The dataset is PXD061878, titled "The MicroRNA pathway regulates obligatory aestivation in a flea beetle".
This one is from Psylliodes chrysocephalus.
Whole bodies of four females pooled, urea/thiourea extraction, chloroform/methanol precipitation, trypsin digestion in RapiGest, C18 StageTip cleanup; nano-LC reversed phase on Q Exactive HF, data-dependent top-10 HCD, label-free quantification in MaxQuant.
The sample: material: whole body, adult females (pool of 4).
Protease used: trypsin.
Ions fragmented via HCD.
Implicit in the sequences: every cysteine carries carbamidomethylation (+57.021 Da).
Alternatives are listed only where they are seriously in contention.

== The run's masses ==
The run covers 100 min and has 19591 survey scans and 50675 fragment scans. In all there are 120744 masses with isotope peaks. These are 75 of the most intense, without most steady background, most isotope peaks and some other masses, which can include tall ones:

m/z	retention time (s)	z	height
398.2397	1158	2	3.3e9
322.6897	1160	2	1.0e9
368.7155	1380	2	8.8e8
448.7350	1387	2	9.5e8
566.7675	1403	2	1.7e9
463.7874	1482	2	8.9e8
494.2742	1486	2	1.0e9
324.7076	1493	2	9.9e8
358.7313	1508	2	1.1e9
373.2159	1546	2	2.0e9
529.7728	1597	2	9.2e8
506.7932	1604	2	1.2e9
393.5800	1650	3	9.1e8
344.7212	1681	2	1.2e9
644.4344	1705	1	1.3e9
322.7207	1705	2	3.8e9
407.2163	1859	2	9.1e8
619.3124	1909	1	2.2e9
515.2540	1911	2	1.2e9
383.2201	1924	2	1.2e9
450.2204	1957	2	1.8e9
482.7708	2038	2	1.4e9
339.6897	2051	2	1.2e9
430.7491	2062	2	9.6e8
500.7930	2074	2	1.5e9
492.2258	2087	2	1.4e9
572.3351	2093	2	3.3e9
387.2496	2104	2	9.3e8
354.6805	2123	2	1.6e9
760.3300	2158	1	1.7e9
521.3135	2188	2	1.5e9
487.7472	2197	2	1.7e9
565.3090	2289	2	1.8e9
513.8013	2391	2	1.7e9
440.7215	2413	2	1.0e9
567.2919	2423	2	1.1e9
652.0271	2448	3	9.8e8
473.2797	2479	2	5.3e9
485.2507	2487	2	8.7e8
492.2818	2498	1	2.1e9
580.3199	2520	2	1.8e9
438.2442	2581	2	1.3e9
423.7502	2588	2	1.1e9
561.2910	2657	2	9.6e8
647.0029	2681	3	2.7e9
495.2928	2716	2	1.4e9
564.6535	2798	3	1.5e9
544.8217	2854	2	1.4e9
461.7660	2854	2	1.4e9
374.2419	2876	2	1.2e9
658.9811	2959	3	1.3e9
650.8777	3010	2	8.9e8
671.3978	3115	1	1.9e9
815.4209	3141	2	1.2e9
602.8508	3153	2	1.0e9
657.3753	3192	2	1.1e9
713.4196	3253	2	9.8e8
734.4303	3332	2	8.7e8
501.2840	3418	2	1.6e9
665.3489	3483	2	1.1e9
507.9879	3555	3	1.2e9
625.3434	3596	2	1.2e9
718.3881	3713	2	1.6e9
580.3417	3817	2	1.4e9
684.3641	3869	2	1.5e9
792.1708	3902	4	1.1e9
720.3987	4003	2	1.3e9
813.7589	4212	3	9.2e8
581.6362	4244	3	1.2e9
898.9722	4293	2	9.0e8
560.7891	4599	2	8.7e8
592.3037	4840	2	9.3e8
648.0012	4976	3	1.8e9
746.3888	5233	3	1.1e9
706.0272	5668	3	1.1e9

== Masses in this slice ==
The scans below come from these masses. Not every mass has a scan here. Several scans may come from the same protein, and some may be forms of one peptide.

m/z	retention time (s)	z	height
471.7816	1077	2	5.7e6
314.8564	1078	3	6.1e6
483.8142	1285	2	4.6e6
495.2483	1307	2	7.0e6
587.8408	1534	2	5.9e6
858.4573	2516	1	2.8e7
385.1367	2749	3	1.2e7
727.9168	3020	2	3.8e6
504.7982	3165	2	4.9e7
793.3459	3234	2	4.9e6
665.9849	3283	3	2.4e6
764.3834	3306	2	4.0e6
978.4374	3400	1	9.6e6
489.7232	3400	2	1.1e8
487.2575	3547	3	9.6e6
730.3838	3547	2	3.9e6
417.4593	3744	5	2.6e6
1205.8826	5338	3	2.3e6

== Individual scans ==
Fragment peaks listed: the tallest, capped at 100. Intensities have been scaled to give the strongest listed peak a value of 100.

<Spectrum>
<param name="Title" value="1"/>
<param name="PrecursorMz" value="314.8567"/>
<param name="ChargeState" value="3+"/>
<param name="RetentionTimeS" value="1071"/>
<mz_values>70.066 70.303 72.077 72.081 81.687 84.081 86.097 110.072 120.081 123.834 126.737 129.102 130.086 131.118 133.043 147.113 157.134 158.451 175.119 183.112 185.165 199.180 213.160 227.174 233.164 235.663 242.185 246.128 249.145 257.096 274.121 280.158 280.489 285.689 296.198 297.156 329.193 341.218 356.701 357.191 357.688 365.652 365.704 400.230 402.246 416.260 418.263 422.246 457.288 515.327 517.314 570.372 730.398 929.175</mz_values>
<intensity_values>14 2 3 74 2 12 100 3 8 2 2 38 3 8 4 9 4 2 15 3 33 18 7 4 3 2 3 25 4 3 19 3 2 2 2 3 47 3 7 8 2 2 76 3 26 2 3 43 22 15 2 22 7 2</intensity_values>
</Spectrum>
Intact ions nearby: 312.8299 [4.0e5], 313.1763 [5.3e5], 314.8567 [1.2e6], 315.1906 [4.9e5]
Identified fragments: imm(P) 70.066, imm(V) 72.081, imm(K-NH3) 84.081, imm(L/I) 86.097, imm(C(cam)) 133.043, y1 175.119, a2 185.165, b2 213.160, internal-LK 242.185, internal-IC-CO 246.128, internal-IC 274.121, y5(2+) 285.689, y3 329.193, y6-NH3(2+) 357.191, y6(2+) 365.704, y7(2+) 422.246, y4 457.288, y5 570.372, y6 730.398
Sequence: VICLKPGR 99%
From: Large ribosomal subunit protein uL13 (PSYICH_LOCUS9461, A0A9P0GGL5)

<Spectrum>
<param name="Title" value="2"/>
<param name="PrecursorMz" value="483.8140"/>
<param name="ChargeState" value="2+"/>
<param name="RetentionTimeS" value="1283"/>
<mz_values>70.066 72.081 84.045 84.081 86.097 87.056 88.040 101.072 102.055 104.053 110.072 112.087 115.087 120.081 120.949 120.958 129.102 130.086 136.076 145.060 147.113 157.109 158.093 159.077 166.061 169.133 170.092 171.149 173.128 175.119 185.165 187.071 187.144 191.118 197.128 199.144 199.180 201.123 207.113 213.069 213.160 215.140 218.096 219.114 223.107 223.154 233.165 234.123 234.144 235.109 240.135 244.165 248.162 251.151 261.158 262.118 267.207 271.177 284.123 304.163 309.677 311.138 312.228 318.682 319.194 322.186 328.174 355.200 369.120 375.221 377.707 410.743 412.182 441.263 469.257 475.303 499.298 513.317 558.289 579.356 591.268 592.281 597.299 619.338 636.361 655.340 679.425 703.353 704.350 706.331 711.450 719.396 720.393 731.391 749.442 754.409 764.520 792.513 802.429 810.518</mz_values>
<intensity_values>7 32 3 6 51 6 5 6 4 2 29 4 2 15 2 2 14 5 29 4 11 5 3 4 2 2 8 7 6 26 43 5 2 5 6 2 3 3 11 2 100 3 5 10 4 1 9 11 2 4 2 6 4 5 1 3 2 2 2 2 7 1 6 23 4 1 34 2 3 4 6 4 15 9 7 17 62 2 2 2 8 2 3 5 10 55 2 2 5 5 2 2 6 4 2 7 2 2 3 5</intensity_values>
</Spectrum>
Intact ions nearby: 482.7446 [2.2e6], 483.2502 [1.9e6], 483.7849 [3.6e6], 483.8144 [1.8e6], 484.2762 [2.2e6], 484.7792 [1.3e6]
Identified fragments: imm(P) 70.066, imm(V) 72.081, imm(L/I) 86.097, imm(R-NH3) 112.087, y1-H2O 157.109, y1-NH3 158.093, y1 175.119, y2-NH3 271.177, precursor-NH3(2+) 475.303, y5 513.317, b7 679.425, y7 711.450, b8 792.513, y8 810.518
Sequence: RVVVPGALR 60%
From: Large ribosomal subunit protein uL13 (PSYICH_LOCUS9461, A0A9P0GGL5), if the peptide is right

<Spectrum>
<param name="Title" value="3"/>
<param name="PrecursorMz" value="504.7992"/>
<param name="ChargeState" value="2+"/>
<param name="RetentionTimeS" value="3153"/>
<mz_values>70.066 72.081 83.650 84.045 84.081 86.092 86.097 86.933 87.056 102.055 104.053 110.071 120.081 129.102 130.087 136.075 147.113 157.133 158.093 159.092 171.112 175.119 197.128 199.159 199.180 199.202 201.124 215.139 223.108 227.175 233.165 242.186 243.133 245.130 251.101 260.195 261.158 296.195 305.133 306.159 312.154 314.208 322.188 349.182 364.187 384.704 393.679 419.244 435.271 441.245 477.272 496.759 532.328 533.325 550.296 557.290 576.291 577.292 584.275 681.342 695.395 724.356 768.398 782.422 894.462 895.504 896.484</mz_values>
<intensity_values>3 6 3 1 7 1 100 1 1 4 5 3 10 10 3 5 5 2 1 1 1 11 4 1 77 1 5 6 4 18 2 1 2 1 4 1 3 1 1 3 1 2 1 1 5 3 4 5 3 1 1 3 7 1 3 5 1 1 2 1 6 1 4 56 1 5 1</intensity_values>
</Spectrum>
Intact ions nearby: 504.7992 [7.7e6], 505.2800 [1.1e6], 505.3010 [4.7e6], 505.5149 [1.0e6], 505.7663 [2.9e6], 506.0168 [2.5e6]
Identified fragments: imm(L/I) 86.097, imm(M) 104.053, imm(Y) 136.075, y1-NH3 158.093, y1 175.119, a2 199.180, internal-IS 201.124, internal-SY-CO 223.108, b2 227.175, internal-LM 245.130, internal-SY 251.101, b3-H2O 296.195, y2 306.159, b3 314.208, internal-ISY 364.187, y3 419.244, b4 477.272, y4 532.328, y5 695.395, y6 782.422, y7 895.504
Sequence: LISYLLMR 99%
From: Ferritin (PSYICH_LOCUS2636, A0A9P0CF50)

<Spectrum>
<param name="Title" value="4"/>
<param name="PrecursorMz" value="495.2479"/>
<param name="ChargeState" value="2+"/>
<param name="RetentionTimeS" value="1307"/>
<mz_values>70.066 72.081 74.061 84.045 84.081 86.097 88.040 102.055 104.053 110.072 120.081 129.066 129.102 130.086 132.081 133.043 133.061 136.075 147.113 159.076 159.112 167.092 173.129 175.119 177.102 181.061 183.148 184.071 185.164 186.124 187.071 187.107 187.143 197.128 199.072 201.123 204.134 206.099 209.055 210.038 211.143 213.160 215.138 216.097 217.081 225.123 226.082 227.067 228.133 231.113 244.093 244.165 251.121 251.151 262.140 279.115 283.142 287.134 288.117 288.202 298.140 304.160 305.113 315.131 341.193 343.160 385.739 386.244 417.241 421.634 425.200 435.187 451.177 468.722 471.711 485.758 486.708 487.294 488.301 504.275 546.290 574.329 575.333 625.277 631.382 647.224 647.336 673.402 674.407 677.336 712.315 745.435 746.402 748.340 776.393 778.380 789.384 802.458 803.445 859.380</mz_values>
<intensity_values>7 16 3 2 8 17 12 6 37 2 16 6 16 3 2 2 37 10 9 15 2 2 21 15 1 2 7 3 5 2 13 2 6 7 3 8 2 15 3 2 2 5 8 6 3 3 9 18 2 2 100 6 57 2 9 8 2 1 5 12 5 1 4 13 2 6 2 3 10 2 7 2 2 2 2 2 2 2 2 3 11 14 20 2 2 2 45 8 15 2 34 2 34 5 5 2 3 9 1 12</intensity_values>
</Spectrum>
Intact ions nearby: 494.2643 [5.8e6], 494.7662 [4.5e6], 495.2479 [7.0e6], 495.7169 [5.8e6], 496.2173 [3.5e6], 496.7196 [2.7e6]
Identified fragments: imm(V) 72.081, imm(T) 74.061, imm(E-H2O) 84.045, imm(L/I) 86.097, a1 88.040, imm(E) 102.055, y1 175.119, a2 216.097, b2-H2O 226.082, b2-NH3 227.067, b2 244.093, y2 288.202, b3 343.160, y3 417.241, y4 546.290, y5 647.336, y6 746.402
Sequence: DQVTEELR 99%
From: Ferritin (PSYICH_LOCUS2636, A0A9P0CF50)
Likely interfering peptide: DAGAVSALQR, charge 2, m/z 494.26; its peaks: b2 187.071, b4 315.131, y4 487.294, y5 574.329, y6 673.402

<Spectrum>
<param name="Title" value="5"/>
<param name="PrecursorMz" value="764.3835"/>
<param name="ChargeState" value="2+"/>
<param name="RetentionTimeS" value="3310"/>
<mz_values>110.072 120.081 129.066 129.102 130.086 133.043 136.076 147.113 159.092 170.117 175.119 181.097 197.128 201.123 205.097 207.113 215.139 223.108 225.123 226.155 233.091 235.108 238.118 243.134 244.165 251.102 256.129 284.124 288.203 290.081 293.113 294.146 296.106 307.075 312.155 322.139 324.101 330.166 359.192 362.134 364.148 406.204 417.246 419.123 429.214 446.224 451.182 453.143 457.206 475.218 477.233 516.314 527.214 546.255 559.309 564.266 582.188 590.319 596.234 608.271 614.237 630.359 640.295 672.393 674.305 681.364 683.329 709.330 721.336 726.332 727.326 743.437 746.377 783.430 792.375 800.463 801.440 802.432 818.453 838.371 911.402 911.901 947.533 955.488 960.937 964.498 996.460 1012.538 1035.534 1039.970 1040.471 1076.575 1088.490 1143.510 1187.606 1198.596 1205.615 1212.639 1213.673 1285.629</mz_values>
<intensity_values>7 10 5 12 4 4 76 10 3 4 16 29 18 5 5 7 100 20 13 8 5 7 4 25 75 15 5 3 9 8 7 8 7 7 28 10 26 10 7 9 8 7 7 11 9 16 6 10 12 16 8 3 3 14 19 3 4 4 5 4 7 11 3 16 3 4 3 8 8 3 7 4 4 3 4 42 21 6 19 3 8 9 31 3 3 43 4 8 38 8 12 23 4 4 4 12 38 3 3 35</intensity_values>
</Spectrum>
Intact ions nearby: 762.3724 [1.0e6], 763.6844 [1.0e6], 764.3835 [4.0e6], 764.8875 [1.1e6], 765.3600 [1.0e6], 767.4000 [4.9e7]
Identified fragments: y1-H2O 129.102, y1-NH3 130.086, imm(Y) 136.076, y1 147.113, internal-IS 201.123, internal-YA-CO 207.113, a2 215.139, internal-SY-CO 223.108, b2-H2O 225.123, y2-H2O 226.155, internal-SY-H2O 233.091, internal-YA 235.108, b2 243.134, y2 244.165, internal-SY 251.102, internal-YE 293.113, b3-H2O 312.155, internal-SYA 322.139, b3 330.166, y3 359.192, internal-AYE 364.148, y4 446.224, b4-H2O 475.218, internal-AYEI 477.233, internal-YAYE 527.214, b5-H2O 546.255, y5 559.309, b5 564.266, y6 672.393, b6 727.326, y7-H2O 783.430, y7 801.440, y8 964.498, y9 1035.534, y10 1198.596, y11 1285.629
Sequence: EISYAYEILSDPK 99%
From: Uncharacterized protein (PSYICH_LOCUS5357, A0A9P0GCF9)
Likely interfering peptide: YCEEFGLNVEIR, charge 2, m/z 764.86; its peaks: y1 175.119, y2 288.203, b2 324.101, y3 417.246, b3 453.143, y4 516.314, b4 582.188, y5 630.359, y6 743.437, y7 800.463, y8 947.533, y9 1076.575, y10 1205.615

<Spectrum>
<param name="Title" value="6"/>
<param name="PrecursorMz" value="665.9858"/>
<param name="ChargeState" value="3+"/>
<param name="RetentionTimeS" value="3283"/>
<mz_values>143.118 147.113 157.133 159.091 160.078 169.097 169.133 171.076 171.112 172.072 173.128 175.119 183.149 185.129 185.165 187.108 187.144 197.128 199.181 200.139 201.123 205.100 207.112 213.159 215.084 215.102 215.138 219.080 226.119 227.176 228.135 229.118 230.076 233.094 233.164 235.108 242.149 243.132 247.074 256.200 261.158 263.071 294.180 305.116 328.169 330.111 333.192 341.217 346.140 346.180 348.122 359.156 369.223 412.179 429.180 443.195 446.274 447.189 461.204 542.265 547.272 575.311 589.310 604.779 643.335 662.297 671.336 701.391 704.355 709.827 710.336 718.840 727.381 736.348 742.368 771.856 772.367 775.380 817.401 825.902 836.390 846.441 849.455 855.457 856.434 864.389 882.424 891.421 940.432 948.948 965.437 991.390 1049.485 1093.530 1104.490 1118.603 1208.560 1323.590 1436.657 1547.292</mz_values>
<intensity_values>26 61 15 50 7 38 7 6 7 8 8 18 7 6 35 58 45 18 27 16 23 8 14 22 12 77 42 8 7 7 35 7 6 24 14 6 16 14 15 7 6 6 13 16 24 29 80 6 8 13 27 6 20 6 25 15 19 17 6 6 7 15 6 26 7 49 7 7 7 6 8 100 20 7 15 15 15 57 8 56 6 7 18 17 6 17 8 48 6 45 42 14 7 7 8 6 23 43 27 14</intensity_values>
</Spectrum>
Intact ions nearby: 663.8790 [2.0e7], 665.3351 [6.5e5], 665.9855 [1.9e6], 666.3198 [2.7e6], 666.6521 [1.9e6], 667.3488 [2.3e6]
Identified fragments: y1 147.113, imm(W) 159.091, a2 187.108, internal-TI-CO 187.144, internal-TI-H2O 197.128, internal-II-CO 199.181, internal-ID-CO 201.123, internal-MT-CO 205.100, internal-MT-H2O 215.084, b2 215.102, internal-TI 215.138, internal-DM-CO 219.080, internal-II 227.176, internal-ID 229.118, internal-MT 233.094, internal-EI 243.132, internal-DM 247.074, internal-MTI-H2O 328.169, internal-DMT-H2O 330.111, y2 333.192, b3 346.140, internal-MTI 346.180, internal-DMT 348.122, internal-DDK 359.156, b4-H2O 429.180, y3 446.274, b4 447.189, internal-DMTI 461.204, b5-H2O 542.265, y8(2+) 547.272, y4 575.311, y9(2+) 604.779, y10(2+) 662.297, y5 704.355, y11-H2O(2+) 709.827, y11(2+) 718.840, y12(2+) 775.380, y13-NH3(2+) 817.401, y13(2+) 825.902, y6 864.389, y14-H2O(2+) 882.424, y14(2+) 891.421, y15-NH3(2+) 940.432, y15(2+) 948.948, y7 965.437, y8 1093.530, y9 1208.560, y10 1323.590, y11 1436.657
Sequence: VDMTIIDDKTCEEIWK 99%
From: Peptidase S1 domain-containing protein (PSYICH_LOCUS14576, A0A9P0GLD4)

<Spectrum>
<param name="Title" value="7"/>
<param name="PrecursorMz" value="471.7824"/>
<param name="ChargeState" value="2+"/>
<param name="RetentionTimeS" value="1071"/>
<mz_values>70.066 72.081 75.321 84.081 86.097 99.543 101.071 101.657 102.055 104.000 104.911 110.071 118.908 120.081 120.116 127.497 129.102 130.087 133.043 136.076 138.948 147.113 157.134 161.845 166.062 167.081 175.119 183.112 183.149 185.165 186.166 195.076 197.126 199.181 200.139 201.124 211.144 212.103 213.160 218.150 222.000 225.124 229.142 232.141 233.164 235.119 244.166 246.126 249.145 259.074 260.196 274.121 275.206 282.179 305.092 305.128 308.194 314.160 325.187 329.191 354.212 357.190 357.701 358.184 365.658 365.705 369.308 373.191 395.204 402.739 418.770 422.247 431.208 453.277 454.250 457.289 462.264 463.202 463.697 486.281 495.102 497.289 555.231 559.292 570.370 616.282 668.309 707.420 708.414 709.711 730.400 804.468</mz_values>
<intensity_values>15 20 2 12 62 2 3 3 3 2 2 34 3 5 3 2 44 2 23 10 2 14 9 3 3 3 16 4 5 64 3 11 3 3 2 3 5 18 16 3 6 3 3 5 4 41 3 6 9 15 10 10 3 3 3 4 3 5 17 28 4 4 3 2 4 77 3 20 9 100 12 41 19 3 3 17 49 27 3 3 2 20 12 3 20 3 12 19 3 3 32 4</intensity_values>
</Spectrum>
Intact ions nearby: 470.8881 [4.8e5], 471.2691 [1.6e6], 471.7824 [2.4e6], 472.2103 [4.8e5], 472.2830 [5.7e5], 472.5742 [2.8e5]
Same neutral mass as scan 1, at another charge and at about the same time. Shared peaks include that scan's b2, y1, y3, y4, y5, y6, y6(2+) and y7(2+).
Identified fragments: imm(P) 70.066, imm(V) 72.081, imm(K-NH3) 84.081, imm(L/I) 86.097, imm(C(cam)) 133.043, y1 175.119, a2 185.165, a2 iso1 186.166, b2 213.160, y2 232.141, y3 329.191, y6-NH3(2+) 357.190, y6(2+) 365.705, b3 373.191, y7(2+) 422.247, y4 457.289, b4 486.281, y5 570.370, y6 730.400
Sequence: VICLKPGR 99%
From: Large ribosomal subunit protein uL13 (PSYICH_LOCUS9461, A0A9P0GGL5)

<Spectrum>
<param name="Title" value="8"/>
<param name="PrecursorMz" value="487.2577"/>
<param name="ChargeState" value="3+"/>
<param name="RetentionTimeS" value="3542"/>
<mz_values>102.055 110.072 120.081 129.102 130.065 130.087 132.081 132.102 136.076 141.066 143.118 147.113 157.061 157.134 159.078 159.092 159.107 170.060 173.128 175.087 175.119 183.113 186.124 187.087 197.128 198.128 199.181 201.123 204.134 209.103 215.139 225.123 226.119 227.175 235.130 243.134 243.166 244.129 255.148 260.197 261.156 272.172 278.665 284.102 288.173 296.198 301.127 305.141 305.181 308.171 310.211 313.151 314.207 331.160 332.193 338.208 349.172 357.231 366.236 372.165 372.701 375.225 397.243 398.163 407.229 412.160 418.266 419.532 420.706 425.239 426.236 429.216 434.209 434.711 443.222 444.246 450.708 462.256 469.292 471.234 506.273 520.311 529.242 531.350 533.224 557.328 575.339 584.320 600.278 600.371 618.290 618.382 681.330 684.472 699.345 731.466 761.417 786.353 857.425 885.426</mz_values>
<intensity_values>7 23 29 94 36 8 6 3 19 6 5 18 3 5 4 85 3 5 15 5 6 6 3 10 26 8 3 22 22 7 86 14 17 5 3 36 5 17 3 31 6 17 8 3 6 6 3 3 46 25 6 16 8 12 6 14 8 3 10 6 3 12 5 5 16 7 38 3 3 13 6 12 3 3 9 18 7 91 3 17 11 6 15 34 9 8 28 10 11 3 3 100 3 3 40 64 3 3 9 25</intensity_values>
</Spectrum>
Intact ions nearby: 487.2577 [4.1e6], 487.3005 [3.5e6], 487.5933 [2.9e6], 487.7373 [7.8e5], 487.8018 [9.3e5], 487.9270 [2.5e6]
Identified fragments: imm(H) 110.072, y1 132.102, imm(Y) 136.076, a2 143.118, imm(W) 159.092, y2 260.197, y5(2+) 288.173, b3 308.171, internal-SDK-H2O 313.151, internal-SDK 331.160, internal-AHY 372.165, y6-NH3(2+) 372.701, y3 375.225, b7-H2O(2+) 434.209, b7(2+) 443.222, y4-H2O 444.246, y4 462.256, b4 471.234, internal-HYLD 529.242, y5-H2O 557.328, y5 575.339, b5 584.320, b6-H2O 681.330, b6 699.345, y6 761.417, a7 857.425, b7 885.426
Sequence: VAHYLDWLSDKI 95%
From: Peptidase S1 domain-containing protein (PSYICH_LOCUS14576, A0A9P0GLD4)
Likely interfering peptide: ELLSLLTGK, charge 2, m/z 487.30; its peaks: y1 147.113, y2 204.134, b2 243.134, y3 305.181, y4 418.266, y5 531.350, y6 618.382, y7 731.466

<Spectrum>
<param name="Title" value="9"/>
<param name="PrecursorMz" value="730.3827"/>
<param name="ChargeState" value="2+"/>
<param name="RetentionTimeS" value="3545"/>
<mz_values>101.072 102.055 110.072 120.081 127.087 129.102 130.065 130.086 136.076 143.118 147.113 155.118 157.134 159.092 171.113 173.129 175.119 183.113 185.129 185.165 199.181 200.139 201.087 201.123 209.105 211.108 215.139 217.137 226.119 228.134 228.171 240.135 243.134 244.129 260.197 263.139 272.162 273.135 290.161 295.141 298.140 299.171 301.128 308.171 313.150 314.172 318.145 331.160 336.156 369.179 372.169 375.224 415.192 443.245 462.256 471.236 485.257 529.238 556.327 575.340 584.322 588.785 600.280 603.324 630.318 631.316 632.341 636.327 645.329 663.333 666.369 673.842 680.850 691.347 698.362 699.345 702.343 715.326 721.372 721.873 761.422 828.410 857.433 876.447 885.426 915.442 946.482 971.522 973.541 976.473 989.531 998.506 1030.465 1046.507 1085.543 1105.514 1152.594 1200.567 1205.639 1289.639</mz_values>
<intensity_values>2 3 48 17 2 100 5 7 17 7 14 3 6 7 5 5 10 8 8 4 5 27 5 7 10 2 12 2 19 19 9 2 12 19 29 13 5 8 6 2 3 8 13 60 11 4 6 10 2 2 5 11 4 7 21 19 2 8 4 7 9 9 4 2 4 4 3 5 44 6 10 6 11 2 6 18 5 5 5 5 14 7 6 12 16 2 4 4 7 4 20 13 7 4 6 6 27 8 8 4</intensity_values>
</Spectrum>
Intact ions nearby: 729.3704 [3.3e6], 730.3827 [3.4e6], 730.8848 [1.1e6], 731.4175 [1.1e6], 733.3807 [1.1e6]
The same neutral mass as scan 8, at another charge and at about the same time. Shared peaks include that scan's b5, b6, b7, y2, y3, y4, y5 and y6.
Identified fragments: imm(H) 110.072, imm(Y) 136.076, a2 143.118, imm(W) 159.092, b2 171.113, internal-LS-CO 173.129, internal-LS-H2O 183.113, internal-LS 201.123, internal-AH 209.105, internal-DK 244.129, y2 260.197, internal-HY-CO 273.135, b3-H2O 290.161, internal-HY 301.128, b3 308.171, internal-SDK-H2O 313.150, internal-SDK 331.160, internal-AHY 372.169, y3 375.224, y4 462.256, b4 471.236, internal-HYLD 529.238, a5 556.327, y5 575.340, b5 584.322, y10-H2O(2+) 636.327, y10(2+) 645.329, y11(2+) 680.850, b6 699.345, precursor-H2O(2+) 721.372, precursor-NH3(2+) 721.873, y6 761.422, a7 857.433, y7 876.447, b7 885.426, y8-H2O 971.522, y8 989.531, b8 998.506, b9 1085.543, y9 1152.594, b10 1200.567
Sequence: VAHYLDWLSDKI 95%
From: Peptidase S1 domain-containing protein (PSYICH_LOCUS14576, A0A9P0GLD4)

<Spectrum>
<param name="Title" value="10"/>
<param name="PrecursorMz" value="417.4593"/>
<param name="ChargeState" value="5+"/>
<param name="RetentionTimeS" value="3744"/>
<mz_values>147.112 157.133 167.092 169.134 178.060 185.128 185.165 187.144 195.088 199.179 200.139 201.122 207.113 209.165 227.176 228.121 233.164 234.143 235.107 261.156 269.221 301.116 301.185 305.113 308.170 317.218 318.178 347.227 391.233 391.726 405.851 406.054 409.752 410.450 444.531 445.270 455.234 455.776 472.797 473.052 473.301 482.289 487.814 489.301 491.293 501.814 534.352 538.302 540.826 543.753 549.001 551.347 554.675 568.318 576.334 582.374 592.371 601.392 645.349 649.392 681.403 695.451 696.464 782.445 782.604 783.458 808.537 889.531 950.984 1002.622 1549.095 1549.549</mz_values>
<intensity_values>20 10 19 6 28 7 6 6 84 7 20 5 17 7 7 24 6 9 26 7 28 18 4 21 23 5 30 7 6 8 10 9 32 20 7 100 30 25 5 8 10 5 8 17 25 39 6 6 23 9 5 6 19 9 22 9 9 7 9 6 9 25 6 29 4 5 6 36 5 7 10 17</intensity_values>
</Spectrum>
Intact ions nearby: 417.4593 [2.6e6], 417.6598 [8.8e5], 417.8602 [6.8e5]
Identified fragments: y1 147.112, internal-LA-CO 157.133, a2 167.092, internal-LA 185.128, b2 195.088, internal-LL-CO 199.179, internal-AK 200.139, internal-LL 227.176, y4(2+) 228.121, y2 261.156, internal-AKT 301.185, b3 308.170, y3 318.178, y7(2+) 391.726, y19(5+) 405.851, y19(5+) iso1 406.054, b8(2+) 409.752, b9(2+) 445.270, y4 455.234, y8(2+) 455.776, y9-H2O(2+) 482.289, y9(2+) 491.293, b10(2+) 501.814, y10(2+) 540.826, b11(2+) 551.347, y16(3+) 554.675, y5 568.318, y17(3+) 592.371, y6 681.403, y7 782.445, b9 889.531, b10 1002.622
Sequence: GHLLGRLAAIVAKTLLHGNK isolated at M+1 99%
From: Large ribosomal subunit protein uL13 (PSYICH_LOCUS9461, A0A9P0GGL5)

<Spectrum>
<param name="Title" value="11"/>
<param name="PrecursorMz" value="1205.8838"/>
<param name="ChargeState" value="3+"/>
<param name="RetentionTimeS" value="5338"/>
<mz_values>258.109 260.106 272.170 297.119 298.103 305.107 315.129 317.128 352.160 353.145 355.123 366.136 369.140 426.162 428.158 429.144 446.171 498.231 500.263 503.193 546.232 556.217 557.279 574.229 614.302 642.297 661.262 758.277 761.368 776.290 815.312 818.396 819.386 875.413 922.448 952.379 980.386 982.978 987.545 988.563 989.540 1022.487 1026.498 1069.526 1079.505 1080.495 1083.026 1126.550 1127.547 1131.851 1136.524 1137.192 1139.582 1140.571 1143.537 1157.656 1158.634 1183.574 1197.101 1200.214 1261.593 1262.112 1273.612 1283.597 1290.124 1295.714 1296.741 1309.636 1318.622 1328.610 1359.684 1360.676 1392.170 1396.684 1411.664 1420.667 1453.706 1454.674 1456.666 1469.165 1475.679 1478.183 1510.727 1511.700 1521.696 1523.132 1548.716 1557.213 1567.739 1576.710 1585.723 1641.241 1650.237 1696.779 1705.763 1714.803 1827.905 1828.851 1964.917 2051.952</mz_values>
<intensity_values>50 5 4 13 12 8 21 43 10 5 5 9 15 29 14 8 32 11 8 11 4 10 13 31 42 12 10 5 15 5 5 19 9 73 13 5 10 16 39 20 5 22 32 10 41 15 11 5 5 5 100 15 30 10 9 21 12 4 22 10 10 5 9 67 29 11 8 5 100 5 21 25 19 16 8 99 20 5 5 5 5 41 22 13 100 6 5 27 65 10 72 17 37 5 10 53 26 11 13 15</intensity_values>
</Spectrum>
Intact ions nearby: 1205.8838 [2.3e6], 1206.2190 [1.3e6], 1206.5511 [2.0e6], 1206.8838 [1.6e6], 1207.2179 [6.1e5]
Identified fragments: internal-QE 258.109, internal-MQ 260.106, y2 272.170, internal-QEG-H2O 297.119, internal-QEG 315.129, b3 317.128, b4-H2O 428.158, b4-NH3 429.144, b4 446.171, y6 500.263, b5 503.193, a6 546.232, b6-H2O 556.217, y7 557.279, b6 574.229, y8 614.302, y15(2+) 642.297, b7 661.262, b8-H2O 758.277, y9 761.368, b8 776.290, b9-H2O 815.312, y10 818.396, y11 875.413, a10 952.379, b10 980.386, y22(2+) 982.978, y12 1022.487, y23(2+) 1026.498, y13 1079.505, y24(2+) 1083.026, y14 1136.524, y25(2+) 1139.582, y26(2+) 1197.101, precursor-NH3(3+) 1200.214, y27(2+) 1261.593, y15 1283.597, y28(2+) 1290.124, y29-H2O(2+) 1309.636, y29(2+) 1318.622, y30(2+) 1392.170, y16 1396.684, y31-H2O(2+) 1411.664, y31(2+) 1420.667, y17 1453.706, y32-H2O(2+) 1469.165, y32(2+) 1478.183, y18 1510.727, y33(2+) 1521.696, y34-NH3(2+) 1548.716, y34(2+) 1557.213, y19 1567.739, y35-H2O(2+) 1576.710, y35(2+) 1585.723, y36-H2O(2+) 1641.241, y36(2+) 1650.237, y37-NH3(2+) 1705.763, y20 1714.803, y21 1827.905, y22 1964.917, y23 2051.952
Sequence: GMQEGASDGFGGEDLLSHLFGGGLFGGFGGFGGGGGGPR 99%
From: Uncharacterized protein (PSYICH_LOCUS5357, A0A9P0GCF9)

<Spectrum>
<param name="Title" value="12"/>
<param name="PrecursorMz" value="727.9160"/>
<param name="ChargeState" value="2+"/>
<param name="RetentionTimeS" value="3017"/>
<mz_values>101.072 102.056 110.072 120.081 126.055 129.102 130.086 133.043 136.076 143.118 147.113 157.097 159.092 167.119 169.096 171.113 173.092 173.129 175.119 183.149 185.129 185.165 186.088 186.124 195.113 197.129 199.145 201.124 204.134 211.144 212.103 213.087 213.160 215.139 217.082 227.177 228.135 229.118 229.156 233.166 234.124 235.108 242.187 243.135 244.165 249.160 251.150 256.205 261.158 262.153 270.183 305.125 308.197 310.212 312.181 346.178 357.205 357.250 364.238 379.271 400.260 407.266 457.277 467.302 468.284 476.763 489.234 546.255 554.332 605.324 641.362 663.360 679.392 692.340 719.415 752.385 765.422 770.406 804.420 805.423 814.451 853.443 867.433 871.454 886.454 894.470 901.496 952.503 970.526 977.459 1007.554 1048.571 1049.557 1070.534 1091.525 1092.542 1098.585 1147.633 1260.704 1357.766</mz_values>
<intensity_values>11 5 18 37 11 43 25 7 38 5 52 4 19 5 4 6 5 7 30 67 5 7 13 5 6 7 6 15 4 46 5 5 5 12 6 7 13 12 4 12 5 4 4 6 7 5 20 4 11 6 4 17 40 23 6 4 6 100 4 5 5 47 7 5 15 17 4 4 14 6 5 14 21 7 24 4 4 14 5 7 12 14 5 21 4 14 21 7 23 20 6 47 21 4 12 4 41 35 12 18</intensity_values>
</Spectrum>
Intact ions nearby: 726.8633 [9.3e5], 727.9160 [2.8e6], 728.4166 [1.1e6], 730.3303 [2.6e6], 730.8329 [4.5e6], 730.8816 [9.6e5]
Identified fragments: imm(Q) 101.072, imm(E) 102.056, imm(F) 120.081, y1-H2O 129.102, y1-NH3 130.086, y1 147.113, a2 167.119, internal-TV-CO 173.129, internal-PI-CO 183.149, internal-IV-CO 185.165, b2 195.113, internal-TV 201.124, internal-PI 211.144, internal-IV 213.160, internal-SE 217.082, internal-VQ 228.135, internal-FS 235.108, y2-H2O 242.187, b3 308.197, internal-PIV 310.212, y3 357.250, a4 379.271, b4 407.266, internal-PIVF 457.277, y4-NH3 468.284, b5 554.332, b6 641.362, y12(2+) 679.392, precursor-NH3(2+) 719.415, b7-H2O 752.385, b7 770.406, y7 814.451, b8-H2O 853.443, b8 871.454, y8 901.496, b9-H2O 952.503, b9 970.526, y9 1048.571, b10 1098.585, y10 1147.633, y11 1260.704, y12 1357.766
Sequence: PPIVFSETVQPIK 95%
From: Peptidase S1 domain-containing protein (PSYICH_LOCUS14576, A0A9P0GLD4)

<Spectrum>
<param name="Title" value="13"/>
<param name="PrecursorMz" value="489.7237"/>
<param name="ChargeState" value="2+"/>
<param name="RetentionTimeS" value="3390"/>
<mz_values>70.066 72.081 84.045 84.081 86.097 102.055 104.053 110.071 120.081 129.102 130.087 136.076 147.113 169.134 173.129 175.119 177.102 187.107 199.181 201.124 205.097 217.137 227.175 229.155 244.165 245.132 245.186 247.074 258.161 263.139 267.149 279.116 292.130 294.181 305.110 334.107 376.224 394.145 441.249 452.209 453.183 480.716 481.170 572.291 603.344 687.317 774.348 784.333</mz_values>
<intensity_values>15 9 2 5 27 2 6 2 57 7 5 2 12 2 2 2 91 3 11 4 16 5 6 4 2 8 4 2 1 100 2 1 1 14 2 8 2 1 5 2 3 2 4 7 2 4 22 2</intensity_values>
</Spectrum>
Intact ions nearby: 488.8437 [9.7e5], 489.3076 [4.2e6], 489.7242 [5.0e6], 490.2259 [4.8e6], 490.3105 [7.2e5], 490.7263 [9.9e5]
Identified fragments: imm(K-NH3) 84.081, imm(M) 104.053, imm(F) 120.081, y1-H2O 129.102, y1-NH3 130.087, y1 147.113, a2 177.102, b2 205.097, internal-DM 247.074, internal-MF 279.116, b3 292.130, y2 294.181, internal-SDM 334.107, internal-DMF 394.145, y3 441.249, y7-H2O(2+) 452.209, precursor-H2O(2+) 480.716, y4 572.291, y5 687.317, y6 774.348
Sequence: GFSDMFFK 99%
From: Ferritin (PSYICH_LOCUS2636, A0A9P0CF50)

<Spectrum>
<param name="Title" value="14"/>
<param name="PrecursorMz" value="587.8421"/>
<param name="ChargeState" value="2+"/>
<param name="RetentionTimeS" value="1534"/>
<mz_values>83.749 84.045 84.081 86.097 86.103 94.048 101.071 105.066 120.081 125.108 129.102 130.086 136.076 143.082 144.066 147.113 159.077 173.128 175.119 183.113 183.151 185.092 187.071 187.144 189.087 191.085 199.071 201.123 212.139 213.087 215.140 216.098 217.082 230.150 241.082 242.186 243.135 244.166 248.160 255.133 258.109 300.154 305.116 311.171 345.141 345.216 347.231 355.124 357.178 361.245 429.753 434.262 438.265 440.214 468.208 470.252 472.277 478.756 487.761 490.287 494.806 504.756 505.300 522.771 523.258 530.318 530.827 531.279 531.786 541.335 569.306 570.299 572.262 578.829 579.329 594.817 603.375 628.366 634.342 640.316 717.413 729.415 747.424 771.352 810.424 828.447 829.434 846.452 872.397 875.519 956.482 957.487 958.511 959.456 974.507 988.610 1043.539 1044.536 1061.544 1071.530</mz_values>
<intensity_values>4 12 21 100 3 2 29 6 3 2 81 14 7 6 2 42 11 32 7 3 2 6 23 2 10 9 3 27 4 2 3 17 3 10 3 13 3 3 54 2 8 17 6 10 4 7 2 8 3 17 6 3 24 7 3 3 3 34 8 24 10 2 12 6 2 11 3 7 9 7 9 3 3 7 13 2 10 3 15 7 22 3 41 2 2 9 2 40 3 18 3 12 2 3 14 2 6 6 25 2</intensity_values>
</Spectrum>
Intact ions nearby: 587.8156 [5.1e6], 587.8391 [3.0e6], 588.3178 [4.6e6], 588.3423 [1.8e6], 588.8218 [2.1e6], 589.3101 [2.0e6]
Identified fragments: imm(E-H2O) 84.045, imm(K-NH3) 84.081, imm(L/I) 86.097, y1-H2O 129.102, y1-NH3 130.086, y1 147.113, a2 159.077, b2 187.071, y2-H2O 230.150, y2 248.160, b3 300.154, y3 347.231, y8-NH3(2+) 429.753, y4 434.262, y8(2+) 438.265, y9(2+) 494.806, y5 505.300, y10(2+) 530.318, b5 541.335, precursor-H2O(2+) 578.829, precursor-NH3(2+) 579.329, y6 634.342, y7-H2O 729.415, y7 747.424, b8 828.447, y8 875.519, y9 988.610
Sequence: DALKLEASVTK 90%
From: Ferritin (PSYICH_LOCUS2636, A0A9P0CF50)

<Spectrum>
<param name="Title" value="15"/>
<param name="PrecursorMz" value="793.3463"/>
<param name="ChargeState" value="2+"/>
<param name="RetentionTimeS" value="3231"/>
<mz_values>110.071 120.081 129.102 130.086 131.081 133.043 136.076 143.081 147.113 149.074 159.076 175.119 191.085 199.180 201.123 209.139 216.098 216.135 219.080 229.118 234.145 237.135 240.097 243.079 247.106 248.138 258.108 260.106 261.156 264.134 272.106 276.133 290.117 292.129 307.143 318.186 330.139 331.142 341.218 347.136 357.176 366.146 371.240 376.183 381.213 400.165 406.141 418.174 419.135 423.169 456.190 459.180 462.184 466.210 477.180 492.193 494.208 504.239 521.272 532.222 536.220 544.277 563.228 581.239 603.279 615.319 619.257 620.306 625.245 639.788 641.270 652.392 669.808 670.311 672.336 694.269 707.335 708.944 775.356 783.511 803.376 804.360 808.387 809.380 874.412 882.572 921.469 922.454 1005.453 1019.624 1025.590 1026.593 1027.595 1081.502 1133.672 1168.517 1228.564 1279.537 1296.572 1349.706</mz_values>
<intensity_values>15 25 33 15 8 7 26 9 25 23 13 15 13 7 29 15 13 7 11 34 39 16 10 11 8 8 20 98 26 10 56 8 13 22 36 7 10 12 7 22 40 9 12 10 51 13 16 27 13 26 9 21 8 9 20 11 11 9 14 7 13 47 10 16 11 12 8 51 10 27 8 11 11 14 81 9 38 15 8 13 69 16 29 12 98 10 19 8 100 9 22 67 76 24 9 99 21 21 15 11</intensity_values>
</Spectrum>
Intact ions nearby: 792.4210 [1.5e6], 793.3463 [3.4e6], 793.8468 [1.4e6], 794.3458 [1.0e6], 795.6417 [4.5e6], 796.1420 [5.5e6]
Identified fragments: imm(F) 120.081, y1-H2O 129.102, y1-NH3 130.086, a2 131.081, imm(Y) 136.076, y1 147.113, b2 159.076, internal-SM-CO 191.085, y2-H2O 216.135, internal-SM 219.080, y2 234.145, internal-MQ 260.106, internal-QY-CO 264.134, b3-H2O 272.106, b3 290.117, internal-QY 292.129, internal-AMGA 331.142, internal-SMQ 347.136, internal-YMA 366.146, y3 381.213, b4-H2O 400.165, b4 418.174, internal-MQY 423.169, internal-QYMA 494.208, y4 544.277, b5-H2O 563.228, b5 581.239, y5 615.319, y11-H2O(2+) 639.788, y6 672.336, b6-H2O 694.269, y7 803.376, y8 874.412, y9 1005.453, y10 1168.517, y11 1296.572
Sequence: ASMQYMAMGAYFSK 99%
From: Ferritin (PSYICH_LOCUS2636, A0A9P0CF50)

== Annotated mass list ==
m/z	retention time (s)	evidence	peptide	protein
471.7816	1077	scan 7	VICLKPGR	Large ribosomal subunit protein uL13 (A0A9P0GGL5)
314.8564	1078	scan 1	VICLKPGR	Large ribosomal subunit protein uL13 (A0A9P0GGL5)
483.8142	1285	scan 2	RVVVPGALR (uncertain)	Large ribosomal subunit protein uL13 (A0A9P0GGL5), if the peptide is right
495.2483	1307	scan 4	DQVTEELR	Ferritin (A0A9P0CF50)
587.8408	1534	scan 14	DALKLEASVTK	Ferritin (A0A9P0CF50)
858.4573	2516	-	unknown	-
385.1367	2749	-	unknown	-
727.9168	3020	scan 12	PPIVFSETVQPIK	Peptidase S1 domain-containing protein (A0A9P0GLD4)
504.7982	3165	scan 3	LISYLLMR	Ferritin (A0A9P0CF50)
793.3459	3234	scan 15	ASMQYMAMGAYFSK	Ferritin (A0A9P0CF50)
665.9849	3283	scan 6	VDMTIIDDKTCEEIWK	Peptidase S1 domain-containing protein (A0A9P0GLD4)
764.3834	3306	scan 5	EISYAYEILSDPK	Uncharacterized protein (A0A9P0GCF9)
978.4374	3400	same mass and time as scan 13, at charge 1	GFSDMFFK	Ferritin (A0A9P0CF50)
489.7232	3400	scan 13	GFSDMFFK	Ferritin (A0A9P0CF50)
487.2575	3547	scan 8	VAHYLDWLSDKI	Peptidase S1 domain-containing protein (A0A9P0GLD4)
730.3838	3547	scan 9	VAHYLDWLSDKI	Peptidase S1 domain-containing protein (A0A9P0GLD4)
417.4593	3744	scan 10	GHLLGRLAAIVAKTLLHGNK isolated at M+1	Large ribosomal subunit protein uL13 (A0A9P0GGL5)
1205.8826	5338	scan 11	GMQEGASDGFGGEDLLSHLFGGGLFGGFGGFGGGGGGPR	Uncharacterized protein (A0A9P0GCF9)

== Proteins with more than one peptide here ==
- Scans 1, 7 and 10: 2 peptides of Large ribosomal subunit protein uL13 (PSYICH_LOCUS9461, A0A9P0GGL5). These scans cover residues 15-34 and 128-135 of its 204 residues. Scan 2 may belong here too.
- Scans 3, 4, 13, 14 and 15: 5 peptides of Ferritin (PSYICH_LOCUS2636, A0A9P0CF50). These scans cover residues 47-68, 75-82, 94-101 and 132-142 of its 212 residues.
- Scans 5 and 11: 2 peptides of Uncharacterized protein (PSYICH_LOCUS5357, A0A9P0GCF9). These scans cover residues 46-58 and 70-108 of its 409 residues.
- Scans 6, 8, 9 and 12: 3 peptides of Peptidase S1 domain-containing protein (PSYICH_LOCUS14576, A0A9P0GLD4). These scans cover residues 123-135, 171-186 and 250-261 of its 261 residues.